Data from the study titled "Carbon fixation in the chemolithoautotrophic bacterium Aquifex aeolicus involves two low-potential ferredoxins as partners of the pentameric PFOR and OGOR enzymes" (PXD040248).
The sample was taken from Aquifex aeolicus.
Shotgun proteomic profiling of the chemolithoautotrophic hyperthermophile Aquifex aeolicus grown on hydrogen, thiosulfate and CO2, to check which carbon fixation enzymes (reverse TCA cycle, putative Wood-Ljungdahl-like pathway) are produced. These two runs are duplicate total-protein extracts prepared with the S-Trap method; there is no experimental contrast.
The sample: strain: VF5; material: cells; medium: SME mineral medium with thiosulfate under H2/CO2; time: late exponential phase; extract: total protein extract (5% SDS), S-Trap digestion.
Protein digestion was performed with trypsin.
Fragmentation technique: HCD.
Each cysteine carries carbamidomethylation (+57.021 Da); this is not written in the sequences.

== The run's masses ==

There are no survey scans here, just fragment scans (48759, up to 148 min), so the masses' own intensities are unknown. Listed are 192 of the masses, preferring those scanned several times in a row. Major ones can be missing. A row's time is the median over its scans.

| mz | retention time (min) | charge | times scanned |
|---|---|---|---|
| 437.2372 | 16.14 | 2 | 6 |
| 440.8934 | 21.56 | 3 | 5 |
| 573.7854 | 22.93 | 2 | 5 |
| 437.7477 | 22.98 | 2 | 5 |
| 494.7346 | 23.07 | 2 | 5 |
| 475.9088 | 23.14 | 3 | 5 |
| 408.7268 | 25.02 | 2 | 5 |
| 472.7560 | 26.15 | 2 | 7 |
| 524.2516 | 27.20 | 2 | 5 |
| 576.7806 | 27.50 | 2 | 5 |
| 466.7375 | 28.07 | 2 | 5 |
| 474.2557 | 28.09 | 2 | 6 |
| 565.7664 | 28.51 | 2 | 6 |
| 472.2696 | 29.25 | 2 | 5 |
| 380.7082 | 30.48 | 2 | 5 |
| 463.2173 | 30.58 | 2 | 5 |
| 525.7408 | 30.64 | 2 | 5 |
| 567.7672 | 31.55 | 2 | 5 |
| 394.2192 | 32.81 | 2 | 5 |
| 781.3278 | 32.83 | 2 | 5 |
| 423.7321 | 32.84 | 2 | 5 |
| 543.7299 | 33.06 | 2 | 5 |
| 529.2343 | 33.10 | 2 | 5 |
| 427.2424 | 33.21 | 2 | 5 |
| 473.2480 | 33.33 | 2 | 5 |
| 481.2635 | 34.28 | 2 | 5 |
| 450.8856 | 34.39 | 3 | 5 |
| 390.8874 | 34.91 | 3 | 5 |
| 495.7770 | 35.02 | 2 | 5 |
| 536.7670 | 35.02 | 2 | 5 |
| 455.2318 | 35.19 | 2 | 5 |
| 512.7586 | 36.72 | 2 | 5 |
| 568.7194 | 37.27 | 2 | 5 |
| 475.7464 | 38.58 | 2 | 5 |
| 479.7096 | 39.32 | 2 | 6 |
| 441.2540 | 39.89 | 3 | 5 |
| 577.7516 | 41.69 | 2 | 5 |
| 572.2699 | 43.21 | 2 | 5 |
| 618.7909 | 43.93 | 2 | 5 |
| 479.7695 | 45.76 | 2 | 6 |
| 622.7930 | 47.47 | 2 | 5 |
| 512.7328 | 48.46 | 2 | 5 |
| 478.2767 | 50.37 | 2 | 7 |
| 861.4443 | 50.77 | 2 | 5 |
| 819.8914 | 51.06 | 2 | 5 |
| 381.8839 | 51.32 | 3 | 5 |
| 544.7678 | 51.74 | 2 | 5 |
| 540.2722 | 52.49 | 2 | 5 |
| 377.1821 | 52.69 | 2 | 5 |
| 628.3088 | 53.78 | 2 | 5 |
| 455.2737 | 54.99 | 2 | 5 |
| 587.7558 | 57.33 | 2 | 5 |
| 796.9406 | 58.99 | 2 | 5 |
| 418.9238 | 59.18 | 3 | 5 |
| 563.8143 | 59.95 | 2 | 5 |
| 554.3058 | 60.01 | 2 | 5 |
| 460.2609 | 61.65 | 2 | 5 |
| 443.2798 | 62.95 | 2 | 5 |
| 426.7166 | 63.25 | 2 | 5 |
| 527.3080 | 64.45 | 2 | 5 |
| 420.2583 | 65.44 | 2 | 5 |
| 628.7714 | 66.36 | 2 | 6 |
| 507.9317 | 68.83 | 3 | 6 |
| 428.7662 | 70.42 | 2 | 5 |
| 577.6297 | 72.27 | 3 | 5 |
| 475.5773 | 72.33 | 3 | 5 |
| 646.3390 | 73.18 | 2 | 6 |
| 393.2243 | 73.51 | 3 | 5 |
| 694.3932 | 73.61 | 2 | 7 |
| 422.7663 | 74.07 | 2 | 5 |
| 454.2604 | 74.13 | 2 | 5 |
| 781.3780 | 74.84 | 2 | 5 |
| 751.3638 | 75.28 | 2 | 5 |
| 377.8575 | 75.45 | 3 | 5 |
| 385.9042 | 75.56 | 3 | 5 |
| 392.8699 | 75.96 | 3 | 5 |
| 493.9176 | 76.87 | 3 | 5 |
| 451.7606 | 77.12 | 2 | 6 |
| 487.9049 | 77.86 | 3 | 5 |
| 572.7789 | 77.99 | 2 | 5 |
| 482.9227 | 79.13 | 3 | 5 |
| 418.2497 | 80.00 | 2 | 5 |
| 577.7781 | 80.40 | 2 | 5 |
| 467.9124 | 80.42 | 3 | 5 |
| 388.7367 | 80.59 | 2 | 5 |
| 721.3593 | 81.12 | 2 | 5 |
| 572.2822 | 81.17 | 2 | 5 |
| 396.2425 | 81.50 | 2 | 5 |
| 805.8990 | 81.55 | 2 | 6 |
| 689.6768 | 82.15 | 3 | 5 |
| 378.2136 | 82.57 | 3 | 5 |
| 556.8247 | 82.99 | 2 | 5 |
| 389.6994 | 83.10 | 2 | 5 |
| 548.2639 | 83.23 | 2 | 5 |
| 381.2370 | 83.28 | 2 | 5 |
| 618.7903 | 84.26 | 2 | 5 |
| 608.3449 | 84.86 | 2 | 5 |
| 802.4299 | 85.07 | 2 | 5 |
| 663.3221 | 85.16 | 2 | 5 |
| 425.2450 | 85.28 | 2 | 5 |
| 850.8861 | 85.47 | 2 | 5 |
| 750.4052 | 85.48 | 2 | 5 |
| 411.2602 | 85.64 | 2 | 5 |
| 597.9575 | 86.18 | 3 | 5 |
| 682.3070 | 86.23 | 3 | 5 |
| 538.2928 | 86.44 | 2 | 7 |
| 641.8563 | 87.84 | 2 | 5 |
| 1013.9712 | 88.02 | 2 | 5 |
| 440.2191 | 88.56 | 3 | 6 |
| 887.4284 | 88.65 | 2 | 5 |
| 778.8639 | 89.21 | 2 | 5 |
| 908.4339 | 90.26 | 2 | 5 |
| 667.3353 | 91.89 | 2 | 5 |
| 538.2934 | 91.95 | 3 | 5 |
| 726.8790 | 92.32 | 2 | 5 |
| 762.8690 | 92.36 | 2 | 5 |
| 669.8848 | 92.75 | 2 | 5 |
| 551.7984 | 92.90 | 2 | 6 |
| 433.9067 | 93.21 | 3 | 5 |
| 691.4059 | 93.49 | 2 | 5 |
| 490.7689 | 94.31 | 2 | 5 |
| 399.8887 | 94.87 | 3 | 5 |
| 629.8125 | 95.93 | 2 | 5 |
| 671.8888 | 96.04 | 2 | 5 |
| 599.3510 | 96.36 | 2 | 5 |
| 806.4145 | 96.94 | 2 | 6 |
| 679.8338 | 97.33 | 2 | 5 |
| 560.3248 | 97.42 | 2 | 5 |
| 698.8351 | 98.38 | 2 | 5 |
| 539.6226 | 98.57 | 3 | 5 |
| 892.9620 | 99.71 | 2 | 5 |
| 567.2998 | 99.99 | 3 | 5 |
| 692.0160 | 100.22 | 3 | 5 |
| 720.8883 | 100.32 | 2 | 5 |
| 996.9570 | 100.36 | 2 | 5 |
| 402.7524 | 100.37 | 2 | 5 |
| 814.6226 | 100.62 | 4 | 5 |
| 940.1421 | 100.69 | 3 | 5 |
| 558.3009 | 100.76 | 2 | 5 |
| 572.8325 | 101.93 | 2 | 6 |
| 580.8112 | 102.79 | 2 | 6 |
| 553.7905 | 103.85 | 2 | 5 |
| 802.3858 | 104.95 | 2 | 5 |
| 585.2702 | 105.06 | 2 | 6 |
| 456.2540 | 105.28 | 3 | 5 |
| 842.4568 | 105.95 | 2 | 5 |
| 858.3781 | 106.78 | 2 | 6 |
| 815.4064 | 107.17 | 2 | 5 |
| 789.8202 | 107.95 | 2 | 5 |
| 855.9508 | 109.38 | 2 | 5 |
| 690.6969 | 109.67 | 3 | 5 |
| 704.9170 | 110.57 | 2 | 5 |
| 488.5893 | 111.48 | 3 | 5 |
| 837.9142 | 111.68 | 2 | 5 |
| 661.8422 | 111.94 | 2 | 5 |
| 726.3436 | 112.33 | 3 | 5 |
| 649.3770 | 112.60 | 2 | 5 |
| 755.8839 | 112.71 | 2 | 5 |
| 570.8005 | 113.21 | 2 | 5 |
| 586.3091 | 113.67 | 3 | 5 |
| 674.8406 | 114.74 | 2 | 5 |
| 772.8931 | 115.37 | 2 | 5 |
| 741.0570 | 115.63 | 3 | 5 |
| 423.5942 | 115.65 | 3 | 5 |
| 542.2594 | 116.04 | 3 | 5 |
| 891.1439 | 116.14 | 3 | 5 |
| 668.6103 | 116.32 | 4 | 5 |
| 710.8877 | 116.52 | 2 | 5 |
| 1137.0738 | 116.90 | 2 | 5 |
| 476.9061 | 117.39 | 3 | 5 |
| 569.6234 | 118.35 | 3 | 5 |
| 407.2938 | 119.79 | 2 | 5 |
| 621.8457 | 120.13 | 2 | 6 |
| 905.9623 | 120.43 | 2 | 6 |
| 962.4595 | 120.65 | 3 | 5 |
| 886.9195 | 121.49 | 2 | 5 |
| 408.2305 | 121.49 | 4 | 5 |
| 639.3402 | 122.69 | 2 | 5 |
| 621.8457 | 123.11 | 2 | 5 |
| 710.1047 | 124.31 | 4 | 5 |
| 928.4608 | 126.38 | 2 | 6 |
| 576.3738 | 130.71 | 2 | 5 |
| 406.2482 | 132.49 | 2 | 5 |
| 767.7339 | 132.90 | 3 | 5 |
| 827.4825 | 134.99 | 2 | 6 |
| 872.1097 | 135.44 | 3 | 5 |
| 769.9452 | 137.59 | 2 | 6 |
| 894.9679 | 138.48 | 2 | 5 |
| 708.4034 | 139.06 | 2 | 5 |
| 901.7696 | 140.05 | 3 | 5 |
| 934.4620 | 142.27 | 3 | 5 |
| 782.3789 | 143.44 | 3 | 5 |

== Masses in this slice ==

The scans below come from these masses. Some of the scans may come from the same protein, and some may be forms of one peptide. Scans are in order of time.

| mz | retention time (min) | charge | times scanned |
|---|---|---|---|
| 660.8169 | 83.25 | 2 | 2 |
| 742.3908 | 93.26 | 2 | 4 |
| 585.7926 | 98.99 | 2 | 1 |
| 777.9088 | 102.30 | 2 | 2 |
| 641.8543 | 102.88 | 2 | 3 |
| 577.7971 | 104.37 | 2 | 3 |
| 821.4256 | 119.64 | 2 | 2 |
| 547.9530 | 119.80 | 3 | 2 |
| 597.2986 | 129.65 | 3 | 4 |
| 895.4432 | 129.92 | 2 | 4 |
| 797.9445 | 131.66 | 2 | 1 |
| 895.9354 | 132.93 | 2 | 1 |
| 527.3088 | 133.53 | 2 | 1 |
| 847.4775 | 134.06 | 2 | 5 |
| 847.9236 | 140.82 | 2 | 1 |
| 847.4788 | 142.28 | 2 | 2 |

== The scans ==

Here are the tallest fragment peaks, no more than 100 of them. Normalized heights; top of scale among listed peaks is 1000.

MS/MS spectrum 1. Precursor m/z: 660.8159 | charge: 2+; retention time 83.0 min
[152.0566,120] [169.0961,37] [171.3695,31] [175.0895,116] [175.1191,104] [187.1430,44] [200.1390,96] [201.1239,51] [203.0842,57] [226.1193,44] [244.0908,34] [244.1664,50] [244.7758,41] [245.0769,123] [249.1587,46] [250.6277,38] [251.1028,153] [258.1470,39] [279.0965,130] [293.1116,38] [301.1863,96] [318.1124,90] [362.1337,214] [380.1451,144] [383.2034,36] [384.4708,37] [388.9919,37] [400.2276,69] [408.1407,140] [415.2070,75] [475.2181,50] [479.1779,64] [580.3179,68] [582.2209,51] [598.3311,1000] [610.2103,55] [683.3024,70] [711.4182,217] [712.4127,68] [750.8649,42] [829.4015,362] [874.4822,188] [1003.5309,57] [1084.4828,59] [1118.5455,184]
Identified fragments: y1 +R 175.1191 | y3 +PQ 400.2276 | y5 +PT 598.3311 | y6 +I 711.4182 | y7 +Y 874.4822 | y8 +E 1003.5309 | y9 +D 1118.5455 | b2 +AM 203.0842 | b3 +D 318.1124 | b5 +EY 610.2103 | y3-NH3 383.2034 | y5-H2O 580.3179 | a2 175.0895 | a5 582.2209 | int(PQ) 226.1193 | int(DE) 245.0769 | int(EY) 293.1116 | int(DEY) 408.1407
Assignment: AMDEYIPTPQR, probability 0.99

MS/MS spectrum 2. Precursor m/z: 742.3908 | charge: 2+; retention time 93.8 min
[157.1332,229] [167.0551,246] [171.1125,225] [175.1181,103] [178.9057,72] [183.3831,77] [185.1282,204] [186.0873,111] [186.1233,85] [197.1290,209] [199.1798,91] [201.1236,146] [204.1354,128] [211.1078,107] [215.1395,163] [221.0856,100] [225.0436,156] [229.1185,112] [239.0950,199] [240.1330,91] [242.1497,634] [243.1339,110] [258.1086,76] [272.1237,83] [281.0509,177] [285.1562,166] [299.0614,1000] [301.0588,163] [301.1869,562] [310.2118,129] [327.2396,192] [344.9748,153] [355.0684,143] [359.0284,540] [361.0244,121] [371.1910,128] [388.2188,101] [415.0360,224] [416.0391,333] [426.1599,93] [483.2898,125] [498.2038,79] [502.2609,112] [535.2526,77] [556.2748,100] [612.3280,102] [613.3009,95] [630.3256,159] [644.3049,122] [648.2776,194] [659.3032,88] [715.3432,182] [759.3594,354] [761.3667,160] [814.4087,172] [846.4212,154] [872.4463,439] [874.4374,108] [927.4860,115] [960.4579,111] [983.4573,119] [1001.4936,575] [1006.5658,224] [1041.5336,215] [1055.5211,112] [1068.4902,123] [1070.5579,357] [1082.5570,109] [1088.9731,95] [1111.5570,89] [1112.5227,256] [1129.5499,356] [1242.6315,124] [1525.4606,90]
Identified fragments: y2 +GK 204.1354 | y3 +P 301.1869 | y4 +S 388.2188 | y5 +N 502.2609 | y6 +Q 630.3256 | y7 +E 759.3594 | y8 +L 872.4463 | y9 +E 1001.4936 | y10 +Q 1129.5499 | y11 +L 1242.6315 | b2 +LG 171.1125 | b3 +A 242.1497 | b5 +LQ 483.2898 | b6 +E 612.3280 | y2-H2O 186.1233 | y4-NH3 371.1910 | y6-NH3 613.3009 | y10-NH3 1112.5227 | y10-H2O(2+) 556.2748
Assignment: LGALQELEQNSPGK, probability 0.99

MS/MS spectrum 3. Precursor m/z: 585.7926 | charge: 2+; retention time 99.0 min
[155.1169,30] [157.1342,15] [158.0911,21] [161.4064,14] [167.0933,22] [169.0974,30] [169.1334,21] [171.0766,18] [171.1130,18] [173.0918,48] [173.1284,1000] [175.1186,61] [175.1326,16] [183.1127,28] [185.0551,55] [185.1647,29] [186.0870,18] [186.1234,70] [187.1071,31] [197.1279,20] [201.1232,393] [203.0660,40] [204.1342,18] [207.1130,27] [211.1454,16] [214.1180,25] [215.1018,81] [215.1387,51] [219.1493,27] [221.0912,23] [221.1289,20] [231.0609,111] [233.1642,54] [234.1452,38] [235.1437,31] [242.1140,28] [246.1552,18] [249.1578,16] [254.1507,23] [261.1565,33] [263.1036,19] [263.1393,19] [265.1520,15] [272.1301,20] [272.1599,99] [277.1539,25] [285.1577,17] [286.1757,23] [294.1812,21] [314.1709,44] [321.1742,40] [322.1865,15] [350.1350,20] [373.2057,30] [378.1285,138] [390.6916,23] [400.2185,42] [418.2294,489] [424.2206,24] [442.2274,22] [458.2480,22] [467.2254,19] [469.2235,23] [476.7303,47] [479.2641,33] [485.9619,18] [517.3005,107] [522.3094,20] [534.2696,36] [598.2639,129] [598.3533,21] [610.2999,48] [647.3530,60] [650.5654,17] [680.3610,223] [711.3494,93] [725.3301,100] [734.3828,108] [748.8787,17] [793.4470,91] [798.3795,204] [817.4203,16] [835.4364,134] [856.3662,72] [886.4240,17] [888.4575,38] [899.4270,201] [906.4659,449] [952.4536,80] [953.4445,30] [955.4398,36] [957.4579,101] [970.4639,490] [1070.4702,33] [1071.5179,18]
Identified fragments: y1 +R 175.1186 | y2 +F 322.1865 | y3 +M(+15.99) 469.2235 | y4 +E 598.2639 | y5 +I 711.3494 | y6 +S 798.3795 | y7 +T 899.4270 | y8 +A 970.4639 | b2 +TV 201.1232 | b3 +A 272.1599 | b4 +T 373.2057 | y1-NH3 158.0911 | y4-CH4SO 534.2696 | y5-CH4SO 647.3530 | y6-CH4SO 734.3828 | y6-H2O(2+) 390.6916 | y8-CH4SO 906.4659 | y8-H2O 952.4536 | y8-NH3 953.4445 | y8-H2O(2+) 476.7303 | b2-H2O 183.1127 | b3-H2O 254.1507 | b5-H2O 442.2274 | a2 173.1284 | int(VA) 171.1130 | int(AT) 173.0918
Assignment: TVATSIEM(+15.99)FR, probability 0.99

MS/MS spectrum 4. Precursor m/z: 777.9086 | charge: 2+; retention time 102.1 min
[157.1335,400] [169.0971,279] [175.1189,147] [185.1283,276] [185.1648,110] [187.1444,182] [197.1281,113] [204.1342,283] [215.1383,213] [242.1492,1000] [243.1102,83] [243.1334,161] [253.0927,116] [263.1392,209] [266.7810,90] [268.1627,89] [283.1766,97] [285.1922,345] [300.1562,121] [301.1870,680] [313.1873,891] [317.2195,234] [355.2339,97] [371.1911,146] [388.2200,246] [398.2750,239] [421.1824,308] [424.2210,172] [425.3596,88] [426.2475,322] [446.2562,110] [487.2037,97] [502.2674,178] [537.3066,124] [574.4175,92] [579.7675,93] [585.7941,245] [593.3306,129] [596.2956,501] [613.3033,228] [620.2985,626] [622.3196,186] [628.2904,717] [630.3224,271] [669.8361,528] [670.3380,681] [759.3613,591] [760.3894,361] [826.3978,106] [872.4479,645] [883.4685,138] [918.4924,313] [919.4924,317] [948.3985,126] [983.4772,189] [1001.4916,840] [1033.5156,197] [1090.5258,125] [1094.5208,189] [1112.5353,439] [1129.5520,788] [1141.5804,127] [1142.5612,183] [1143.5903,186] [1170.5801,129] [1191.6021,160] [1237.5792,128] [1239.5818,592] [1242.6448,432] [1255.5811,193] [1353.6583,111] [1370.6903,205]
Against scan 2, this peptide measures about 71.04 Da heavier. The peaks in common include that scan's y4, y5, y6, y7, y8, y9, y10 and y11. Shifted by that mass: scan 2's b2 to 242.1492 (b3 here), b3 to 313.1873 (b4 here).
Identified fragments: y2 +GK 204.1342 | y3 +P 301.1870 | y4 +S 388.2200 | y5 +N 502.2674 | y6 +Q 630.3224 | y7 +E 759.3613 | y8 +L 872.4479 | y9 +E 1001.4916 | y10 +Q 1129.5520 | y11 +L 1242.6448 | y13 +GA 1370.6903 | b2 +AL 185.1283 | b3 +G 242.1492 | b4 +A 313.1873 | y3-H2O 283.1766 | y4-NH3 371.1911 | y9-H2O 983.4772 | y13-NH3 1353.6583 | b6-NH3 537.3066 | a2 157.1335 | a4 285.1922 | int(EL-CO) 215.1383 | int(QN) 243.1102 | int(EL) 243.1334 | int(LGAL) 355.2339
Assignment: ALGALQELEQNSPGK, probability 0.99

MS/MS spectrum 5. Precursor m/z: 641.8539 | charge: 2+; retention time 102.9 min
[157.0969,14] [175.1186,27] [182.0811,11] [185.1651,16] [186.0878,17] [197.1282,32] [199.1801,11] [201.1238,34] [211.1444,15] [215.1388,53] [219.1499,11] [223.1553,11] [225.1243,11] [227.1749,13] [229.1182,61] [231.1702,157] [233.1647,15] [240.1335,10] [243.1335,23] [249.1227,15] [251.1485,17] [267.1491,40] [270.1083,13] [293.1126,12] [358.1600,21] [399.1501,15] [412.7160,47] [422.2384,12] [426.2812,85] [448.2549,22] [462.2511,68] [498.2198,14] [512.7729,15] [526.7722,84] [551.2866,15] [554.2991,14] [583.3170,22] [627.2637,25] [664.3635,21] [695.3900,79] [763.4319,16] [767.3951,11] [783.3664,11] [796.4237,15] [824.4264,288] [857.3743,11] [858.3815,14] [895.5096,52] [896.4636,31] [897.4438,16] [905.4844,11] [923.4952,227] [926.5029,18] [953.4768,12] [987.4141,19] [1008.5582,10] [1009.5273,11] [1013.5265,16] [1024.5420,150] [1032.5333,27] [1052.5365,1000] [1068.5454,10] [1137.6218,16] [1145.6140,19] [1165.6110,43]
Identified fragments: y2 +IV 231.1702 | y9 1013.5265 | b2 +GV 157.0969 | b4 +LR 426.2812 | b7 +PGD 695.3900 | b8 +E 824.4264 | b8(2+) 412.7160 | b9 +V 923.4952 | b9(2+) 462.2511 | b10 +E 1052.5365 | b10(2+) 526.7722 | b11 +I 1165.6110 | b11(2+) 583.3170 | b9-H2O 905.4844 | a10 1024.5420 | a11 1137.6218 | int(EV-CO) 201.1238 | int(EI-CO) 215.1388 | int(EI-H2O) 225.1243 | int(EV) 229.1182 | int(EI) 243.1335 | int(PGD) 270.1083 | int(EVE) 358.1600 | int(PGDE) 399.1501 | int(PGDEV) 498.2198 | int(PGDEVE) 627.2637
Assignment: GVLRPGDEVEIV, probability 0.99

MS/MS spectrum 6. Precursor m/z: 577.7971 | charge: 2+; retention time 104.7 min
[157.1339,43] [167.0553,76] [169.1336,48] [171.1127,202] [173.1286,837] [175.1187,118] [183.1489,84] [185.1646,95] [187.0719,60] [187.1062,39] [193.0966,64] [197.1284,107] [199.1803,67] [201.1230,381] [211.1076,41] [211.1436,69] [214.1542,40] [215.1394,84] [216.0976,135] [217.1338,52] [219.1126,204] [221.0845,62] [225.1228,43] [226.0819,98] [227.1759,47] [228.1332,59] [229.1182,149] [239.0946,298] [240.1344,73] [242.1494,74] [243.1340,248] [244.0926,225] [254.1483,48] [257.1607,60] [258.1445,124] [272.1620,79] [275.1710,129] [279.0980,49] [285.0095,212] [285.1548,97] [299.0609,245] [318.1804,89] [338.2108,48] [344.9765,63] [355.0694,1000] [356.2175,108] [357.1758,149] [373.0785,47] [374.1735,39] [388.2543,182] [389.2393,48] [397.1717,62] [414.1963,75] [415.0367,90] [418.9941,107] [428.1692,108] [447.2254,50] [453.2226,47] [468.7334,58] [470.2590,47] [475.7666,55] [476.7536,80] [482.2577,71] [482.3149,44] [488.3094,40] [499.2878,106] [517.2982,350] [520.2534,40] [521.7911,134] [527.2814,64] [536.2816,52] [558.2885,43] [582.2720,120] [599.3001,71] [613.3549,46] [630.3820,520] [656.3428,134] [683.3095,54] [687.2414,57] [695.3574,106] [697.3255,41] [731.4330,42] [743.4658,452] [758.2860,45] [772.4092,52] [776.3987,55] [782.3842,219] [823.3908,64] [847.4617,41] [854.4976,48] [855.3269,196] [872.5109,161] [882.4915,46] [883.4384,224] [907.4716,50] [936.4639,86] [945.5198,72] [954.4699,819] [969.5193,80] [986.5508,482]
Compared with scan 3, the neutral mass is about 15.99 Da lighter. Shared peaks include scan 3's b2, b3 and y1. Moved by the same mass: scan 3's y3 to 453.2226, y4 to 582.2720, y5 to 695.3574, y6 to 782.3842, y7 to 883.4384.
Identified fragments: y1 +R 175.1187 | y3 +MF 453.2226 | y4 +E 582.2720 | y5 +I 695.3574 | y6 +S 782.3842 | y7 +T 883.4384 | y8 +A 954.4699 | y9(2+) +V 527.2814 | b2 +TV 201.1230 | b3 +A 272.1620 | y8-H2O 936.4639 | y8-H2O(2+) 468.7334 | b3-H2O 254.1483 | a2 173.1286 | int(IEM) 374.1735
Assignment: TVATSIEMFR, probability 0.99

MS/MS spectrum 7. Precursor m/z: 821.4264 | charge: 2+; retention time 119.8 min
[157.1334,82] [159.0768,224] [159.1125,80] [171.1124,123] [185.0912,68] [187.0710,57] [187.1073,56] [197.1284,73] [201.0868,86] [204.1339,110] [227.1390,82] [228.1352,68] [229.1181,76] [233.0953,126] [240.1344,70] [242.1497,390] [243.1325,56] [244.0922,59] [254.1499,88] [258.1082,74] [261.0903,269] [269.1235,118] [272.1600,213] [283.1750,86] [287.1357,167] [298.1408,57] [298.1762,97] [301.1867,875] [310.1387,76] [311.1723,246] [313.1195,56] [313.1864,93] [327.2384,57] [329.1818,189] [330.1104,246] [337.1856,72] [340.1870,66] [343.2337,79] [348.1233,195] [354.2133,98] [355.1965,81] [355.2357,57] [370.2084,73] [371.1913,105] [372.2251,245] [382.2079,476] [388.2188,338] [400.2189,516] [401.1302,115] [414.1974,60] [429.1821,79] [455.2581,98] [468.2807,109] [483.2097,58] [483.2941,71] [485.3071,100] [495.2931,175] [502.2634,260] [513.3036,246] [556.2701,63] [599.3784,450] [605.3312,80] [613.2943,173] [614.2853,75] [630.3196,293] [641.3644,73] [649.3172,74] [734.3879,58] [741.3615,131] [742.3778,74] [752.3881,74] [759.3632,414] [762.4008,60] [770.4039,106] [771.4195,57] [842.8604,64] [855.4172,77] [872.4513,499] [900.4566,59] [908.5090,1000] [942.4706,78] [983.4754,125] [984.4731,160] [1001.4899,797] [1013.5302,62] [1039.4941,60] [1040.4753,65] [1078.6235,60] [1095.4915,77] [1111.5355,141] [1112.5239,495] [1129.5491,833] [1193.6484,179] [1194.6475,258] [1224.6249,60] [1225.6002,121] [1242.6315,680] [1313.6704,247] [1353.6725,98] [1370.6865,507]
Compared with scan 4, the neutral mass is about 87.04 Da heavier. Recurring here: scan 4's y5, y6, y7, y8, y9, y10, y11 and y13. Shifted by that mass: that scan's b2 to 272.1600 (b3 here), b3 to 329.1818 (b4 here), b4 to 400.2189 (b5 here).
Identified fragments: y2 +GK 204.1339 | y3 +P 301.1867 | y4 +S 388.2188 | y5 +N 502.2634 | y6 +Q 630.3196 | y7 +E 759.3632 | y8 +L 872.4513 | y9 +E 1001.4899 | y10 +Q 1129.5491 | y11 +L 1242.6315 | y12 +A 1313.6704 | y13 +G 1370.6865 | b2 +SA 159.0768 | b3 +L 272.1600 | b4 +G 329.1818 | b5 +A 400.2189 | b6 +L 513.3036 | b7 +Q 641.3644 | b8 +E 770.4039 | y2-NH3 187.1073 | y3-H2O 283.1750 | y4-H2O 370.2084 | y4-NH3 371.1913 | y6-NH3 613.2943 | y8-NH3 855.4172 | y9-H2O 983.4754 | y10-H2O 1111.5355 | y10-NH3 1112.5239 | y10-H2O(2+) 556.2701 | y11-H2O 1224.6249 | y11-NH3 1225.6002 | y13-NH3 1353.6725 | b3-H2O 254.1499 | b4-H2O 311.1723 | b5-H2O 382.2079 | b6-H2O 495.2931 | b8-H2O 752.3881 | a5 372.2251 | a6 485.3071 | int(LG) 171.1124 | int(SP) 185.0912 | int(LQ) 242.1497 | int(EL) 243.1325 | int(QE) 258.1082 | int(ALQ) 313.1864 | int(LGAL) 355.2357
Assignment: SALGALQELEQNSPGK, probability 0.99

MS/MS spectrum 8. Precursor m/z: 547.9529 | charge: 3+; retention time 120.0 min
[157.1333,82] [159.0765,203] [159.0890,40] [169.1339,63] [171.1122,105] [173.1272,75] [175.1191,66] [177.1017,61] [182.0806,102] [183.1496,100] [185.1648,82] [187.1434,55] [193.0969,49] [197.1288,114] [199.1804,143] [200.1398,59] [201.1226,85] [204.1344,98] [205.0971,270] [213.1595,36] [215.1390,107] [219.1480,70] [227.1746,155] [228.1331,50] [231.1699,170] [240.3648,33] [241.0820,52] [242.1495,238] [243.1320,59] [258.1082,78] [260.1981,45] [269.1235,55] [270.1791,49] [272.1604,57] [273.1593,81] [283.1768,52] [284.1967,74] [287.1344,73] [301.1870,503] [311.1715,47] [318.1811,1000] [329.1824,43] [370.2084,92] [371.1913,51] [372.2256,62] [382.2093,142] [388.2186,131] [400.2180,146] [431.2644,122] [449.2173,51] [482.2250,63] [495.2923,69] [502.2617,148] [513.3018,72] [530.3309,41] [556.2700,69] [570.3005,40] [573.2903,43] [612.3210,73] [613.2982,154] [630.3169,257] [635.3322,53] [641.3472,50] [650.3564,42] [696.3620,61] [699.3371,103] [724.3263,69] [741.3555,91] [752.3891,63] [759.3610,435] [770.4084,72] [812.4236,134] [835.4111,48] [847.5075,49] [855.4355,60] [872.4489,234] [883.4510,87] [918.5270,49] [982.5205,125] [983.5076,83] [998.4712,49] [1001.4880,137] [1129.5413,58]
Same neutral mass as scan 7, in a different charge state and at about the same time. The peaks in common include that scan's y3, y4, y5, y6, y7, y8, y9 and y10.
Identified fragments: y2 +GK 204.1344 | y3 +P 301.1870 | y4 +S 388.2186 | y5 +N 502.2617 | y6 +Q 630.3169 | y7 +E 759.3610 | y8 +L 872.4489 | y9 +E 1001.4880 | y10 +Q 1129.5413 | b2 +SA 159.0765 | b3 +L 272.1604 | b4 +G 329.1824 | b5 +A 400.2180 | b6 +L 513.3018 | b8 +QE 770.4084 | y3-H2O 283.1768 | y4-H2O 370.2084 | y4-NH3 371.1913 | y6-NH3 613.2982 | y7-H2O 741.3555 | y10-H2O(2+) 556.2700 | b4-H2O 311.1715 | b5-H2O 382.2093 | b6-H2O 495.2923 | b8-H2O 752.3891 | a5 372.2256 | int(ALG) 242.1495
Assignment: SALGALQELEQNSPGK, probability 0.99

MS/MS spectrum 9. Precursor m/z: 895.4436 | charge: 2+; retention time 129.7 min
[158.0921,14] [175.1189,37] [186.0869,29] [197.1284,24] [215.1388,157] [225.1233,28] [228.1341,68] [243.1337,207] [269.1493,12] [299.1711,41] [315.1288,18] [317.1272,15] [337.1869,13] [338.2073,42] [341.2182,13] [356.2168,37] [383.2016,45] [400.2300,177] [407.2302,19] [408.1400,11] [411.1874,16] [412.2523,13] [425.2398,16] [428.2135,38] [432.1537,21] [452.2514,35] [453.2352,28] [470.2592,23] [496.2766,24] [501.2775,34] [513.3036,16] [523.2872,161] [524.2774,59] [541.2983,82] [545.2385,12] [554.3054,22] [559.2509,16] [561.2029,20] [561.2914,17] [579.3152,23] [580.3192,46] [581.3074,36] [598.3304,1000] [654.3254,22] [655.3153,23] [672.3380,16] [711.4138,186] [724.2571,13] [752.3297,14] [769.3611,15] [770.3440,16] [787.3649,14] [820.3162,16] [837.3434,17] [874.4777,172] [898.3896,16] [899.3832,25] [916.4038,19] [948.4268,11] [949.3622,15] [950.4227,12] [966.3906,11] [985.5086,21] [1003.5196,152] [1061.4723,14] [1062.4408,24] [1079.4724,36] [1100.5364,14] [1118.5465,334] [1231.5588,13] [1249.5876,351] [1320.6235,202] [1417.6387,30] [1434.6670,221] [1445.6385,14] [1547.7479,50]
Compared with scan 1, the neutral mass is about 469.26 Da heavier. The peaks in common include scan 1's y1, y3, y5, y6, y7, y8 and y9. Shifted by that mass: scan 1's b2 to 672.3380 (b6 here), b3 to 787.3649 (b7 here), b5 to 1079.4724 (b9 here).
Identified fragments: y1 +R 175.1189 | y3 +PQ 400.2300 | y4 +T 501.2775 | y5 +P 598.3304 | y6 +I 711.4138 | y7 +Y 874.4777 | y8 +E 1003.5196 | y9 +D 1118.5465 | y10 +M 1249.5876 | y11 +A 1320.6235 | y12 +N 1434.6670 | y13 +L 1547.7479 | b2 +EL 243.1337 | b3 +L 356.2168 | b4 +N 470.2592 | b5 +A 541.2983 | b6 +M 672.3380 | b7 +D 787.3649 | b8 +E 916.4038 | b9 +Y 1079.4724 | y1-NH3 158.0921 | y3-NH3 383.2016 | y5-H2O 580.3192 | y5-NH3 581.3074 | y8-H2O 985.5086 | y9-H2O 1100.5364 | y12-NH3 1417.6387 | b2-H2O 225.1233 | b3-H2O 338.2073 | b4-H2O 452.2514 | b4-NH3 453.2352 | b5-H2O 523.2872 | b6-H2O 654.3254 | b6-NH3 655.3153 | b7-H2O 769.3611 | b7-NH3 770.3440 | b8-H2O 898.3896 | b8-NH3 899.3832 | b9-NH3 1062.4408 | a2 215.1388 | a5 513.3036 | int(NA) 186.0869 | int(LN) 228.1341 | int(LNA) 299.1711 | int(NAM) 317.1272 | int(LLN) 341.2182 | int(DEY) 408.1400 | int(LLNA) 412.2523 | int(NAMD) 432.1537
Assignment: ELLNAMDEYIPTPQR, probability 0.99

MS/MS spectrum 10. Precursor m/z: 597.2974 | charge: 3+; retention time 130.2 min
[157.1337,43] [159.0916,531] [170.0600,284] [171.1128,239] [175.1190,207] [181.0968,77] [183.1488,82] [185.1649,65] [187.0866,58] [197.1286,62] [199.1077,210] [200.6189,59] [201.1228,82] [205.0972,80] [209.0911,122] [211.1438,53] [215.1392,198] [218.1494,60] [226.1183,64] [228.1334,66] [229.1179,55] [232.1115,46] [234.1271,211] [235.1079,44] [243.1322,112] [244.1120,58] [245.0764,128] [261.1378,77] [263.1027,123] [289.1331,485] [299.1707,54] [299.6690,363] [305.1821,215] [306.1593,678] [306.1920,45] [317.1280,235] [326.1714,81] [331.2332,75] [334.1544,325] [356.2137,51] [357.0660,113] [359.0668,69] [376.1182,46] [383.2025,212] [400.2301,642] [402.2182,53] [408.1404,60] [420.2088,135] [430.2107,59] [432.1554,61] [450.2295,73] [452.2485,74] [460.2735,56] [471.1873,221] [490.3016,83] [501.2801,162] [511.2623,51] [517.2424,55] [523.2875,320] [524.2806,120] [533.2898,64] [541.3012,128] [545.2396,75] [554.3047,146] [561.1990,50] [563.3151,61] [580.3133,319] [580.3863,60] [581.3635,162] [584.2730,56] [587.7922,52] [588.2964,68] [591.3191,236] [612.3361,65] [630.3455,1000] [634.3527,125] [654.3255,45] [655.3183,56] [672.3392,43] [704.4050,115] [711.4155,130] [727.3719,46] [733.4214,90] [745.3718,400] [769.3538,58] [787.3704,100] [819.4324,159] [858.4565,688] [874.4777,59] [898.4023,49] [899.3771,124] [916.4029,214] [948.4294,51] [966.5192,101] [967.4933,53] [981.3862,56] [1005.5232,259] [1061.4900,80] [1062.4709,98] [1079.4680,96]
The same neutral mass as scan 9, in a different charge state and at about the same time. The peaks in common include that scan's b7, b8, b9, y1, y3, y4, y6 and y7.
Identified fragments: y1 +R 175.1190 | y3 +PQ 400.2301 | y3(2+) 200.6189 | y4 +T 501.2801 | y5(2+) +P 299.6690 | y6 +I 711.4155 | y7 +Y 874.4777 | b2 +EL 243.1322 | b3 +L 356.2137 | b5 +NA 541.3012 | b6 +M 672.3392 | b7 +D 787.3704 | b8 +E 916.4029 | b9 +Y 1079.4680 | y3-NH3 383.2025 | y5-H2O 580.3133 | b4-H2O 452.2485 | b5-H2O 523.2875 | b6-H2O 654.3255 | b6-NH3 655.3183 | b7-H2O 769.3538 | b8-H2O 898.4023 | b8-NH3 899.3771 | a2 215.1392 | int(LNA) 299.1707 | int(NAM) 317.1280 | int(MDE) 376.1182 | int(DEY) 408.1404 | int(LNAM) 430.2107 | int(NAMD) 432.1554
Assignment: ELLNAMDEYIPTPQR, probability 0.99

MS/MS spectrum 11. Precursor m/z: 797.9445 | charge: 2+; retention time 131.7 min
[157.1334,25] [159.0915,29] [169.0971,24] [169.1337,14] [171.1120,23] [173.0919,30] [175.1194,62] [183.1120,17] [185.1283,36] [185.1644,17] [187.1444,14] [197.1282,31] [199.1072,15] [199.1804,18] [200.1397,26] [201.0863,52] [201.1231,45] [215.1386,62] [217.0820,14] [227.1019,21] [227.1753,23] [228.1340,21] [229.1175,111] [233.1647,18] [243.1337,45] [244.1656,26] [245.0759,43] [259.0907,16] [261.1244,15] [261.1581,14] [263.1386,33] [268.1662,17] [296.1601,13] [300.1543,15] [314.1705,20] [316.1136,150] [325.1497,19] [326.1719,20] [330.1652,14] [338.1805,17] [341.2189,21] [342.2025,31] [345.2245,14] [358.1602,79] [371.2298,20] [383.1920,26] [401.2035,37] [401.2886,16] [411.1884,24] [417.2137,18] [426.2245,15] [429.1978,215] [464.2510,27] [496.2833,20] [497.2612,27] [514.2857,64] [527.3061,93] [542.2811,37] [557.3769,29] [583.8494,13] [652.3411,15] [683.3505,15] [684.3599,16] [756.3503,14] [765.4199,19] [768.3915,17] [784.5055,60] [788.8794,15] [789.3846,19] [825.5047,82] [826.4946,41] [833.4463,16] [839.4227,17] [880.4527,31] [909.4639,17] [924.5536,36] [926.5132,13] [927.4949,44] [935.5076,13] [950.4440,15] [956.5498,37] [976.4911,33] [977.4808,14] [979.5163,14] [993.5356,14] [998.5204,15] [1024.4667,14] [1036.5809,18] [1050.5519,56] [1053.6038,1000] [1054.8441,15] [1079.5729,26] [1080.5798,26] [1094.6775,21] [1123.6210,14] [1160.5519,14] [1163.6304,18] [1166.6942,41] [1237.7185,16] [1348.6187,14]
Identified fragments: y1 +R 175.1194 | y3 +LL 401.2886 | y5 +GV 557.3769 | y7 +NI 784.5055 | y9 +GD 956.5498 | y10 +P 1053.6038 | y10(2+) 527.3061 | y11 +L 1166.6942 | y11(2+) 583.8494 | y12 +A 1237.7185 | b2 +LD 229.1175 | b3 +E 358.1602 | b4 +A 429.1978 | b5 +L 542.2811 | y10-NH3 1036.5809 | b4-H2O 411.1884 | a2 201.1231 | a3 330.1652 | a4 401.2035 | a5 514.2857 | int(AL-CO) 157.1334 | int(IG) 171.1120 | int(EA-CO) 173.0919 | int(AL) 185.1283 | int(LL-CO) 199.1804 | int(NI-CO) 200.1397 | int(EA) 201.0863 | int(DE-CO) 217.0820 | int(LL) 227.1753 | int(NI) 228.1340 | int(DE) 245.0759 | int(LPG) 268.1662 | int(EAL-H2O) 296.1601 | int(EAL) 314.1705 | int(DEA) 316.1136 | int(LPGD) 383.1920
Assignment: LDEALPGDNIGVLLR, probability 0.99

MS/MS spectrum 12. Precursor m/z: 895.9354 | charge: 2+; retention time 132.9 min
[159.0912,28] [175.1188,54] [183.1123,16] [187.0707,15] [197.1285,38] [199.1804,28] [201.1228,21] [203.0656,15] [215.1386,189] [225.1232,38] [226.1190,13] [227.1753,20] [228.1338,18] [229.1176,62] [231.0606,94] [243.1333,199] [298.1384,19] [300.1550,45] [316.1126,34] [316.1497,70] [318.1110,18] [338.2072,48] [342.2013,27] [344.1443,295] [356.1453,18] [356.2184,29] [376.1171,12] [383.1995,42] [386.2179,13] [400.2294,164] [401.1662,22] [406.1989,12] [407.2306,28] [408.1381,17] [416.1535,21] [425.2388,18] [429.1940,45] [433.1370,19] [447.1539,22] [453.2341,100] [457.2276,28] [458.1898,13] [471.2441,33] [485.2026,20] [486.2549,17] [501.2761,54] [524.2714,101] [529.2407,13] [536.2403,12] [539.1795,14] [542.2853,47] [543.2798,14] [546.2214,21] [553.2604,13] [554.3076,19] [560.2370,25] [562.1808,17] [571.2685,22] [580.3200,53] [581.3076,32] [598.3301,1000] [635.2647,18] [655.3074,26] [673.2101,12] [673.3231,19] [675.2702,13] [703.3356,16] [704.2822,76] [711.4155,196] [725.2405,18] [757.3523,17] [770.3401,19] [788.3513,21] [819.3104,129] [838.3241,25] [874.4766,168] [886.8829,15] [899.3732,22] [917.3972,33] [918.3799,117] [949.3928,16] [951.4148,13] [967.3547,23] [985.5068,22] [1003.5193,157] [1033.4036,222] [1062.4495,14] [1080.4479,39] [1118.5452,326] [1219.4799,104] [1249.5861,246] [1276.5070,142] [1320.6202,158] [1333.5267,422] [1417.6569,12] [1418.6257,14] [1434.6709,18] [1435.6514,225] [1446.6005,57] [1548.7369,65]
Against scan 9, the neutral mass is about 0.98 Da heavier. Recurring here: scan 9's y4, y5, y6, y7, y8, y9, y10 and y11. Moved by the same mass: scan 9's b4 to 471.2441, b5 to 542.2853, b6 to 673.3231, b7 to 788.3513, b8 to 917.3972.
Identified fragments: y1 +R 175.1188 | y3 +PQ 400.2294 | y4 +T 501.2761 | y5 +P 598.3301 | y6 +I 711.4155 | y7 +Y 874.4766 | y8 +E 1003.5193 | y9 +D 1118.5452 | y10 +M 1249.5861 | y11 +A 1320.6202 | y12 +N(+0.98) 1435.6514 | y13 +L 1548.7369 | b2 +EL 243.1333 | b3 +L 356.2184 | b4 +N(+0.98) 471.2441 | b5 +A 542.2853 | b6 +M 673.3231 | b7 +D 788.3513 | b8 +E 917.3972 | b9 +Y 1080.4479 | y3-NH3 383.1995 | y5-H2O 580.3200 | y5-NH3 581.3076 | y8-H2O 985.5068 | y12-NH3 1418.6257 | b2-H2O 225.1232 | b3-H2O 338.2072 | b4-H2O 453.2341 | b5-H2O 524.2714 | b6-H2O 655.3074 | b7-H2O 770.3401 | b8-H2O 899.3732 | b9-H2O 1062.4495 | a2 215.1386 | int(N(+0.98)A) 187.0707 | int(LL-CO) 199.1804 | int(LN(+0.98)-CO) 201.1228 | int(PQ) 226.1190 | int(LL) 227.1753 | int(LN(+0.98)) 229.1176 | int(LN(+0.98)A) 300.1550 | int(N(+0.98)AM) 318.1110 | int(LLN(+0.98)) 342.2013 | int(MDE) 376.1171 | int(EYI) 406.1989 | int(DEY) 408.1381 | int(N(+0.98)AMD) 433.1370 | int(AMDE) 447.1539 | int(MDEY) 539.1795
Assignment: ELLN(+0.98)AMDEYIPTPQR, probability 0.99

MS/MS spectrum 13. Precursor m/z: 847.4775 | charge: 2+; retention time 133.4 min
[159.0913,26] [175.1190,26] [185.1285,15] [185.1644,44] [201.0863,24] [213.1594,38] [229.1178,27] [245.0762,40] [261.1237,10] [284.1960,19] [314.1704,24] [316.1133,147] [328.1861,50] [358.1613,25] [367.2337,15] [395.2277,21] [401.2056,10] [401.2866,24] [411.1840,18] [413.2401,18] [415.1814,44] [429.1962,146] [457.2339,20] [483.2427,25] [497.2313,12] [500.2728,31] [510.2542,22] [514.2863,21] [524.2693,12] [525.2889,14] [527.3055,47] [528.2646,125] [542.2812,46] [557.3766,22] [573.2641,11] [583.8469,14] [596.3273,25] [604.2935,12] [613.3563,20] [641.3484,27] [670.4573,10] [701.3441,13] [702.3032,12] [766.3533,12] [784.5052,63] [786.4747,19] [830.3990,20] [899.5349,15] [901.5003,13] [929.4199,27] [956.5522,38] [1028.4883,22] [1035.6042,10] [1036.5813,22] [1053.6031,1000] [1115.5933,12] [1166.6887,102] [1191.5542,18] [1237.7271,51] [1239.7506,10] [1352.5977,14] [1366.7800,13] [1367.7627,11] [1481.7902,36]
Compared with scan 11, the neutral mass is about 99.07 Da heavier. Recurring here: scan 11's y5, y7, y9, y10, y10(2+), y11, y11(2+) and y12. Moved by the same mass: scan 11's b2 to 328.1861 (b3 here), b3 to 457.2339 (b4 here), b4 to 528.2646 (b5 here), b5 to 641.3484 (b6 here).
Identified fragments: y1 +R 175.1190 | y3 +LL 401.2866 | y5 +GV 557.3766 | y6 +I 670.4573 | y7 +N 784.5052 | y8 +D 899.5349 | y9 +G 956.5522 | y10 +P 1053.6031 | y10(2+) 527.3055 | y11 +L 1166.6887 | y11(2+) 583.8469 | y12 +A 1237.7271 | y13 +E 1366.7800 | y14 +D 1481.7902 | b2 +VL 213.1594 | b3 +D 328.1861 | b4 +E 457.2339 | b5 +A 528.2646 | b6 +L 641.3484 | y10-H2O 1035.6042 | y10-NH3 1036.5813 | b5-H2O 510.2542 | a2 185.1644 | a5 500.2728 | a6 613.3563 | int(AL) 185.1285 | int(EA) 201.0863 | int(LD) 229.1178 | int(DE) 245.0762 | int(EAL) 314.1704 | int(DEA) 316.1133 | int(LDE) 358.1613 | int(LDEA) 429.1962 | int(PGDNI) 497.2313
Assignment: VLDEALPGDNIGVLLR, probability 0.99

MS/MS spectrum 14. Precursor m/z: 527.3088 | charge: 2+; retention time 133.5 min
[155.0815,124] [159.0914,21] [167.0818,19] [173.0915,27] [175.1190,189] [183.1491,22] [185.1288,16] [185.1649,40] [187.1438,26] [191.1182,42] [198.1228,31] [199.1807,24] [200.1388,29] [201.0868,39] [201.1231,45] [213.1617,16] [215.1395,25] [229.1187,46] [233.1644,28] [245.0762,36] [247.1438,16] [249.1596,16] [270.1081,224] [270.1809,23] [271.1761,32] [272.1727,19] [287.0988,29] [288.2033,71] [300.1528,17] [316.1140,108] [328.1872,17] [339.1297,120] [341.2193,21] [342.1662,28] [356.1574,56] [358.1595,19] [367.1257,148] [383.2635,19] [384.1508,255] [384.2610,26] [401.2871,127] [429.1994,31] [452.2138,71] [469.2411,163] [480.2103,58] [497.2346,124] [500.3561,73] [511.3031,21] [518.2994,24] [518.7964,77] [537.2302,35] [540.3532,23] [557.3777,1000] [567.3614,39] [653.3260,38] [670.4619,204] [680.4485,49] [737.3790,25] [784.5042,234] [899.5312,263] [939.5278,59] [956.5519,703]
Compared with scan 11, the neutral mass is about 541.27 Da lighter. The peaks in common include that scan's y1, y3, y5, y7 and y9.
Identified fragments: y1 +R 175.1190 | y2 +L 288.2033 | y3 +L 401.2871 | y4 +V 500.3561 | y5 +G 557.3777 | y6 +I 670.4619 | y7 +N 784.5042 | y8 +D 899.5312 | y9 +G 956.5519 | b2 +PG 155.0815 | b3 +D 270.1081 | b4 +N 384.1508 | b5 +I 497.2346 | b7 +GV 653.3260 | y2-NH3 271.1761 | y3-NH3 384.2610 | y5-NH3 540.3532 | y9-NH3 939.5278 | b4-NH3 367.1257 | b5-NH3 480.2103 | b6-NH3 537.2302 | a4 356.1574 | a5 469.2411 | precursor-H2O(2+) 518.2994 | precursor-NH3(2+) 518.7964 | int(VL-CO) 185.1649 | int(VL) 213.1617 | int(IGV) 270.1809 | int(GDN) 287.0988 | int(IGVL) 383.2635
Assignment: PGDNIGVLLR, probability 0.90

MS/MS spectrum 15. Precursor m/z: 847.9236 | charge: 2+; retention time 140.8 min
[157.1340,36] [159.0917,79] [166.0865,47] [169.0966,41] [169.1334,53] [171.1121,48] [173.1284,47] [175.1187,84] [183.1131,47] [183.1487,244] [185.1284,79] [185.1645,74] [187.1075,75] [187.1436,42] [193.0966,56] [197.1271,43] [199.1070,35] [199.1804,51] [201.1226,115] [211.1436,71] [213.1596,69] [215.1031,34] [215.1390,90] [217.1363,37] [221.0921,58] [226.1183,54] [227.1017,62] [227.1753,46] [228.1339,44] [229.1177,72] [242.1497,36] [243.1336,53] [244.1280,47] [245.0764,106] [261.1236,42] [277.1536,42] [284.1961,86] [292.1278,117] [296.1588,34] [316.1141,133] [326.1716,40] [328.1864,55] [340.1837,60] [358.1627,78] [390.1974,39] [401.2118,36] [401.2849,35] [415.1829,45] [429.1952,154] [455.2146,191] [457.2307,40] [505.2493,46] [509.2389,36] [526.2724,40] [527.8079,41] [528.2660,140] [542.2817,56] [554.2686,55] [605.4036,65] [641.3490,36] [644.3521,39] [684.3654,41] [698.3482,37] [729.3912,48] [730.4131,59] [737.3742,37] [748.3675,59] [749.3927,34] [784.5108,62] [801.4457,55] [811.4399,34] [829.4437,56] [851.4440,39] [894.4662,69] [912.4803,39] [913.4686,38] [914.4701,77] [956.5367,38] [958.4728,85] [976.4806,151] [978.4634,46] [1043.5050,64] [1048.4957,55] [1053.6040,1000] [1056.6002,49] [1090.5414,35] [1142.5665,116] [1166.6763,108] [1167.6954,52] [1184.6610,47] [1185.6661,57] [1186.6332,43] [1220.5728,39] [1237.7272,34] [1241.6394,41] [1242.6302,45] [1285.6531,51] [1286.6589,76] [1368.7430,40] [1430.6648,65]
Identified fragments: y1 +F 166.0865 | b2 +EV 229.1177 | b7 829.4437 | b8 +M(+15.99) 976.4806 | b4-NH3 455.2146 | b6-H2O 698.3482 | b7-H2O 811.4399 | b8-CH4SO 912.4803 | b8-H2O 958.4728 | b9-H2O(2+) 528.2660 | a2 201.1226 | a7 801.4457
Assignment: EVDKPFLM(+15.99)PIEDVF, probability 0.85

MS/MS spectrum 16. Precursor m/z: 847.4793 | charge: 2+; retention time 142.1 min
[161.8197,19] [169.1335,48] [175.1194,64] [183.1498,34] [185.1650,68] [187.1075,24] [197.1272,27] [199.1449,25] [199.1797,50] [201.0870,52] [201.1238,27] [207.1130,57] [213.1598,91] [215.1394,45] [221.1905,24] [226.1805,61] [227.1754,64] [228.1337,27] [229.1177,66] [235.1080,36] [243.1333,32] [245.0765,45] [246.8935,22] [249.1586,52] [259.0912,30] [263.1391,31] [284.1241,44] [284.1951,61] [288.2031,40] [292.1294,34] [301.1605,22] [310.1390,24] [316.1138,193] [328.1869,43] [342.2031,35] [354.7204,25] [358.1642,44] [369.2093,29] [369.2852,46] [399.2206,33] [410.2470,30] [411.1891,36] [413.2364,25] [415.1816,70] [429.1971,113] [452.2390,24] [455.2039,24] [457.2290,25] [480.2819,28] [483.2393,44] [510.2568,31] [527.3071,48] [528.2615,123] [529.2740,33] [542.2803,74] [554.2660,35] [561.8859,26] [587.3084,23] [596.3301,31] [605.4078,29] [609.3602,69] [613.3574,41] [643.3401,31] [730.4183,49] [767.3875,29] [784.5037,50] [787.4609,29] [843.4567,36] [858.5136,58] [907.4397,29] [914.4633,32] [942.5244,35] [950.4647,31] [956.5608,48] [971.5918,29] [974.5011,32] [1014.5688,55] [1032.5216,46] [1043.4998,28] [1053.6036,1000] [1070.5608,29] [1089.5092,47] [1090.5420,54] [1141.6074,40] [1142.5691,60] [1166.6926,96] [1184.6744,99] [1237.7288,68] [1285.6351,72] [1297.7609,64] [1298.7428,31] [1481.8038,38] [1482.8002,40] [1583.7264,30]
The same precursor as scan 13, but 9 min later. The peaks in common include that scan's y1, y7, y9, y10, y10(2+), y11, y12 and y14.
Identified fragments: y1 +R 175.1194 | y2 +L 288.2031 | y7 784.5037 | y9 +GD 956.5608 | y10 +P 1053.6036 | y10(2+) 527.3071 | y11 +L 1166.6926 | y12 +A 1237.7288 | y14 +DE 1481.8038 | b2 +VL 213.1598 | b3 +D 328.1869 | b4 +E 457.2290 | b5 +A 528.2615 | b5-H2O 510.2568 | a2 185.1650 | int(DEA) 316.1138 | int(LDE) 358.1642 | int(LDEA) 429.1971 | y14 iso1 1482.8002
Assignment: VLDEALPGDNIGVLLR, probability 0.99

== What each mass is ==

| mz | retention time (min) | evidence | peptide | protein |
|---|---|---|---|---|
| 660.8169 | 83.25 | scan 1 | AMDEYIPTPQR | tufA |
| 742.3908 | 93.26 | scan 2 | LGALQELEQNSPGK | tufA |
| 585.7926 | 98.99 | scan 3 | TVATSIEM(+15.99)FR | tufA |
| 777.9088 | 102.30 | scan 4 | ALGALQELEQNSPGK | tufA |
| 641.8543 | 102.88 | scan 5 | GVLRPGDEVEIV | tufA |
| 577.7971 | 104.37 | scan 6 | TVATSIEMFR | tufA |
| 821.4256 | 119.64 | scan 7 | SALGALQELEQNSPGK | tufA |
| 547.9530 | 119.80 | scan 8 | SALGALQELEQNSPGK | tufA |
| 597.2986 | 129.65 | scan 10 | ELLNAMDEYIPTPQR | tufA |
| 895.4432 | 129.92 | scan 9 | ELLNAMDEYIPTPQR | tufA |
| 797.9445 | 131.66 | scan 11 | LDEALPGDNIGVLLR | tufA |
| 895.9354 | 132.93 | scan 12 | ELLN(+0.98)AMDEYIPTPQR | tufA |
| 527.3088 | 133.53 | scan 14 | PGDNIGVLLR | tufA |
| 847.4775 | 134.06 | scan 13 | VLDEALPGDNIGVLLR | tufA |
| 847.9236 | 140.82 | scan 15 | EVDKPFLM(+15.99)PIEDVF | tufA |
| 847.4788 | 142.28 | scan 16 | VLDEALPGDNIGVLLR | tufA |

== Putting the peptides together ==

- Scans 1, 2, 3, 4, 5, 6, 7, 8, 9, 10, 11, 12, 13, 14, 15 and 16: 11 peptides of Elongation factor Tu (tufA, O66429). These scans cover residues 178-193, 200-228, 244-255, 264-273 and 275-290 of its 405 residues.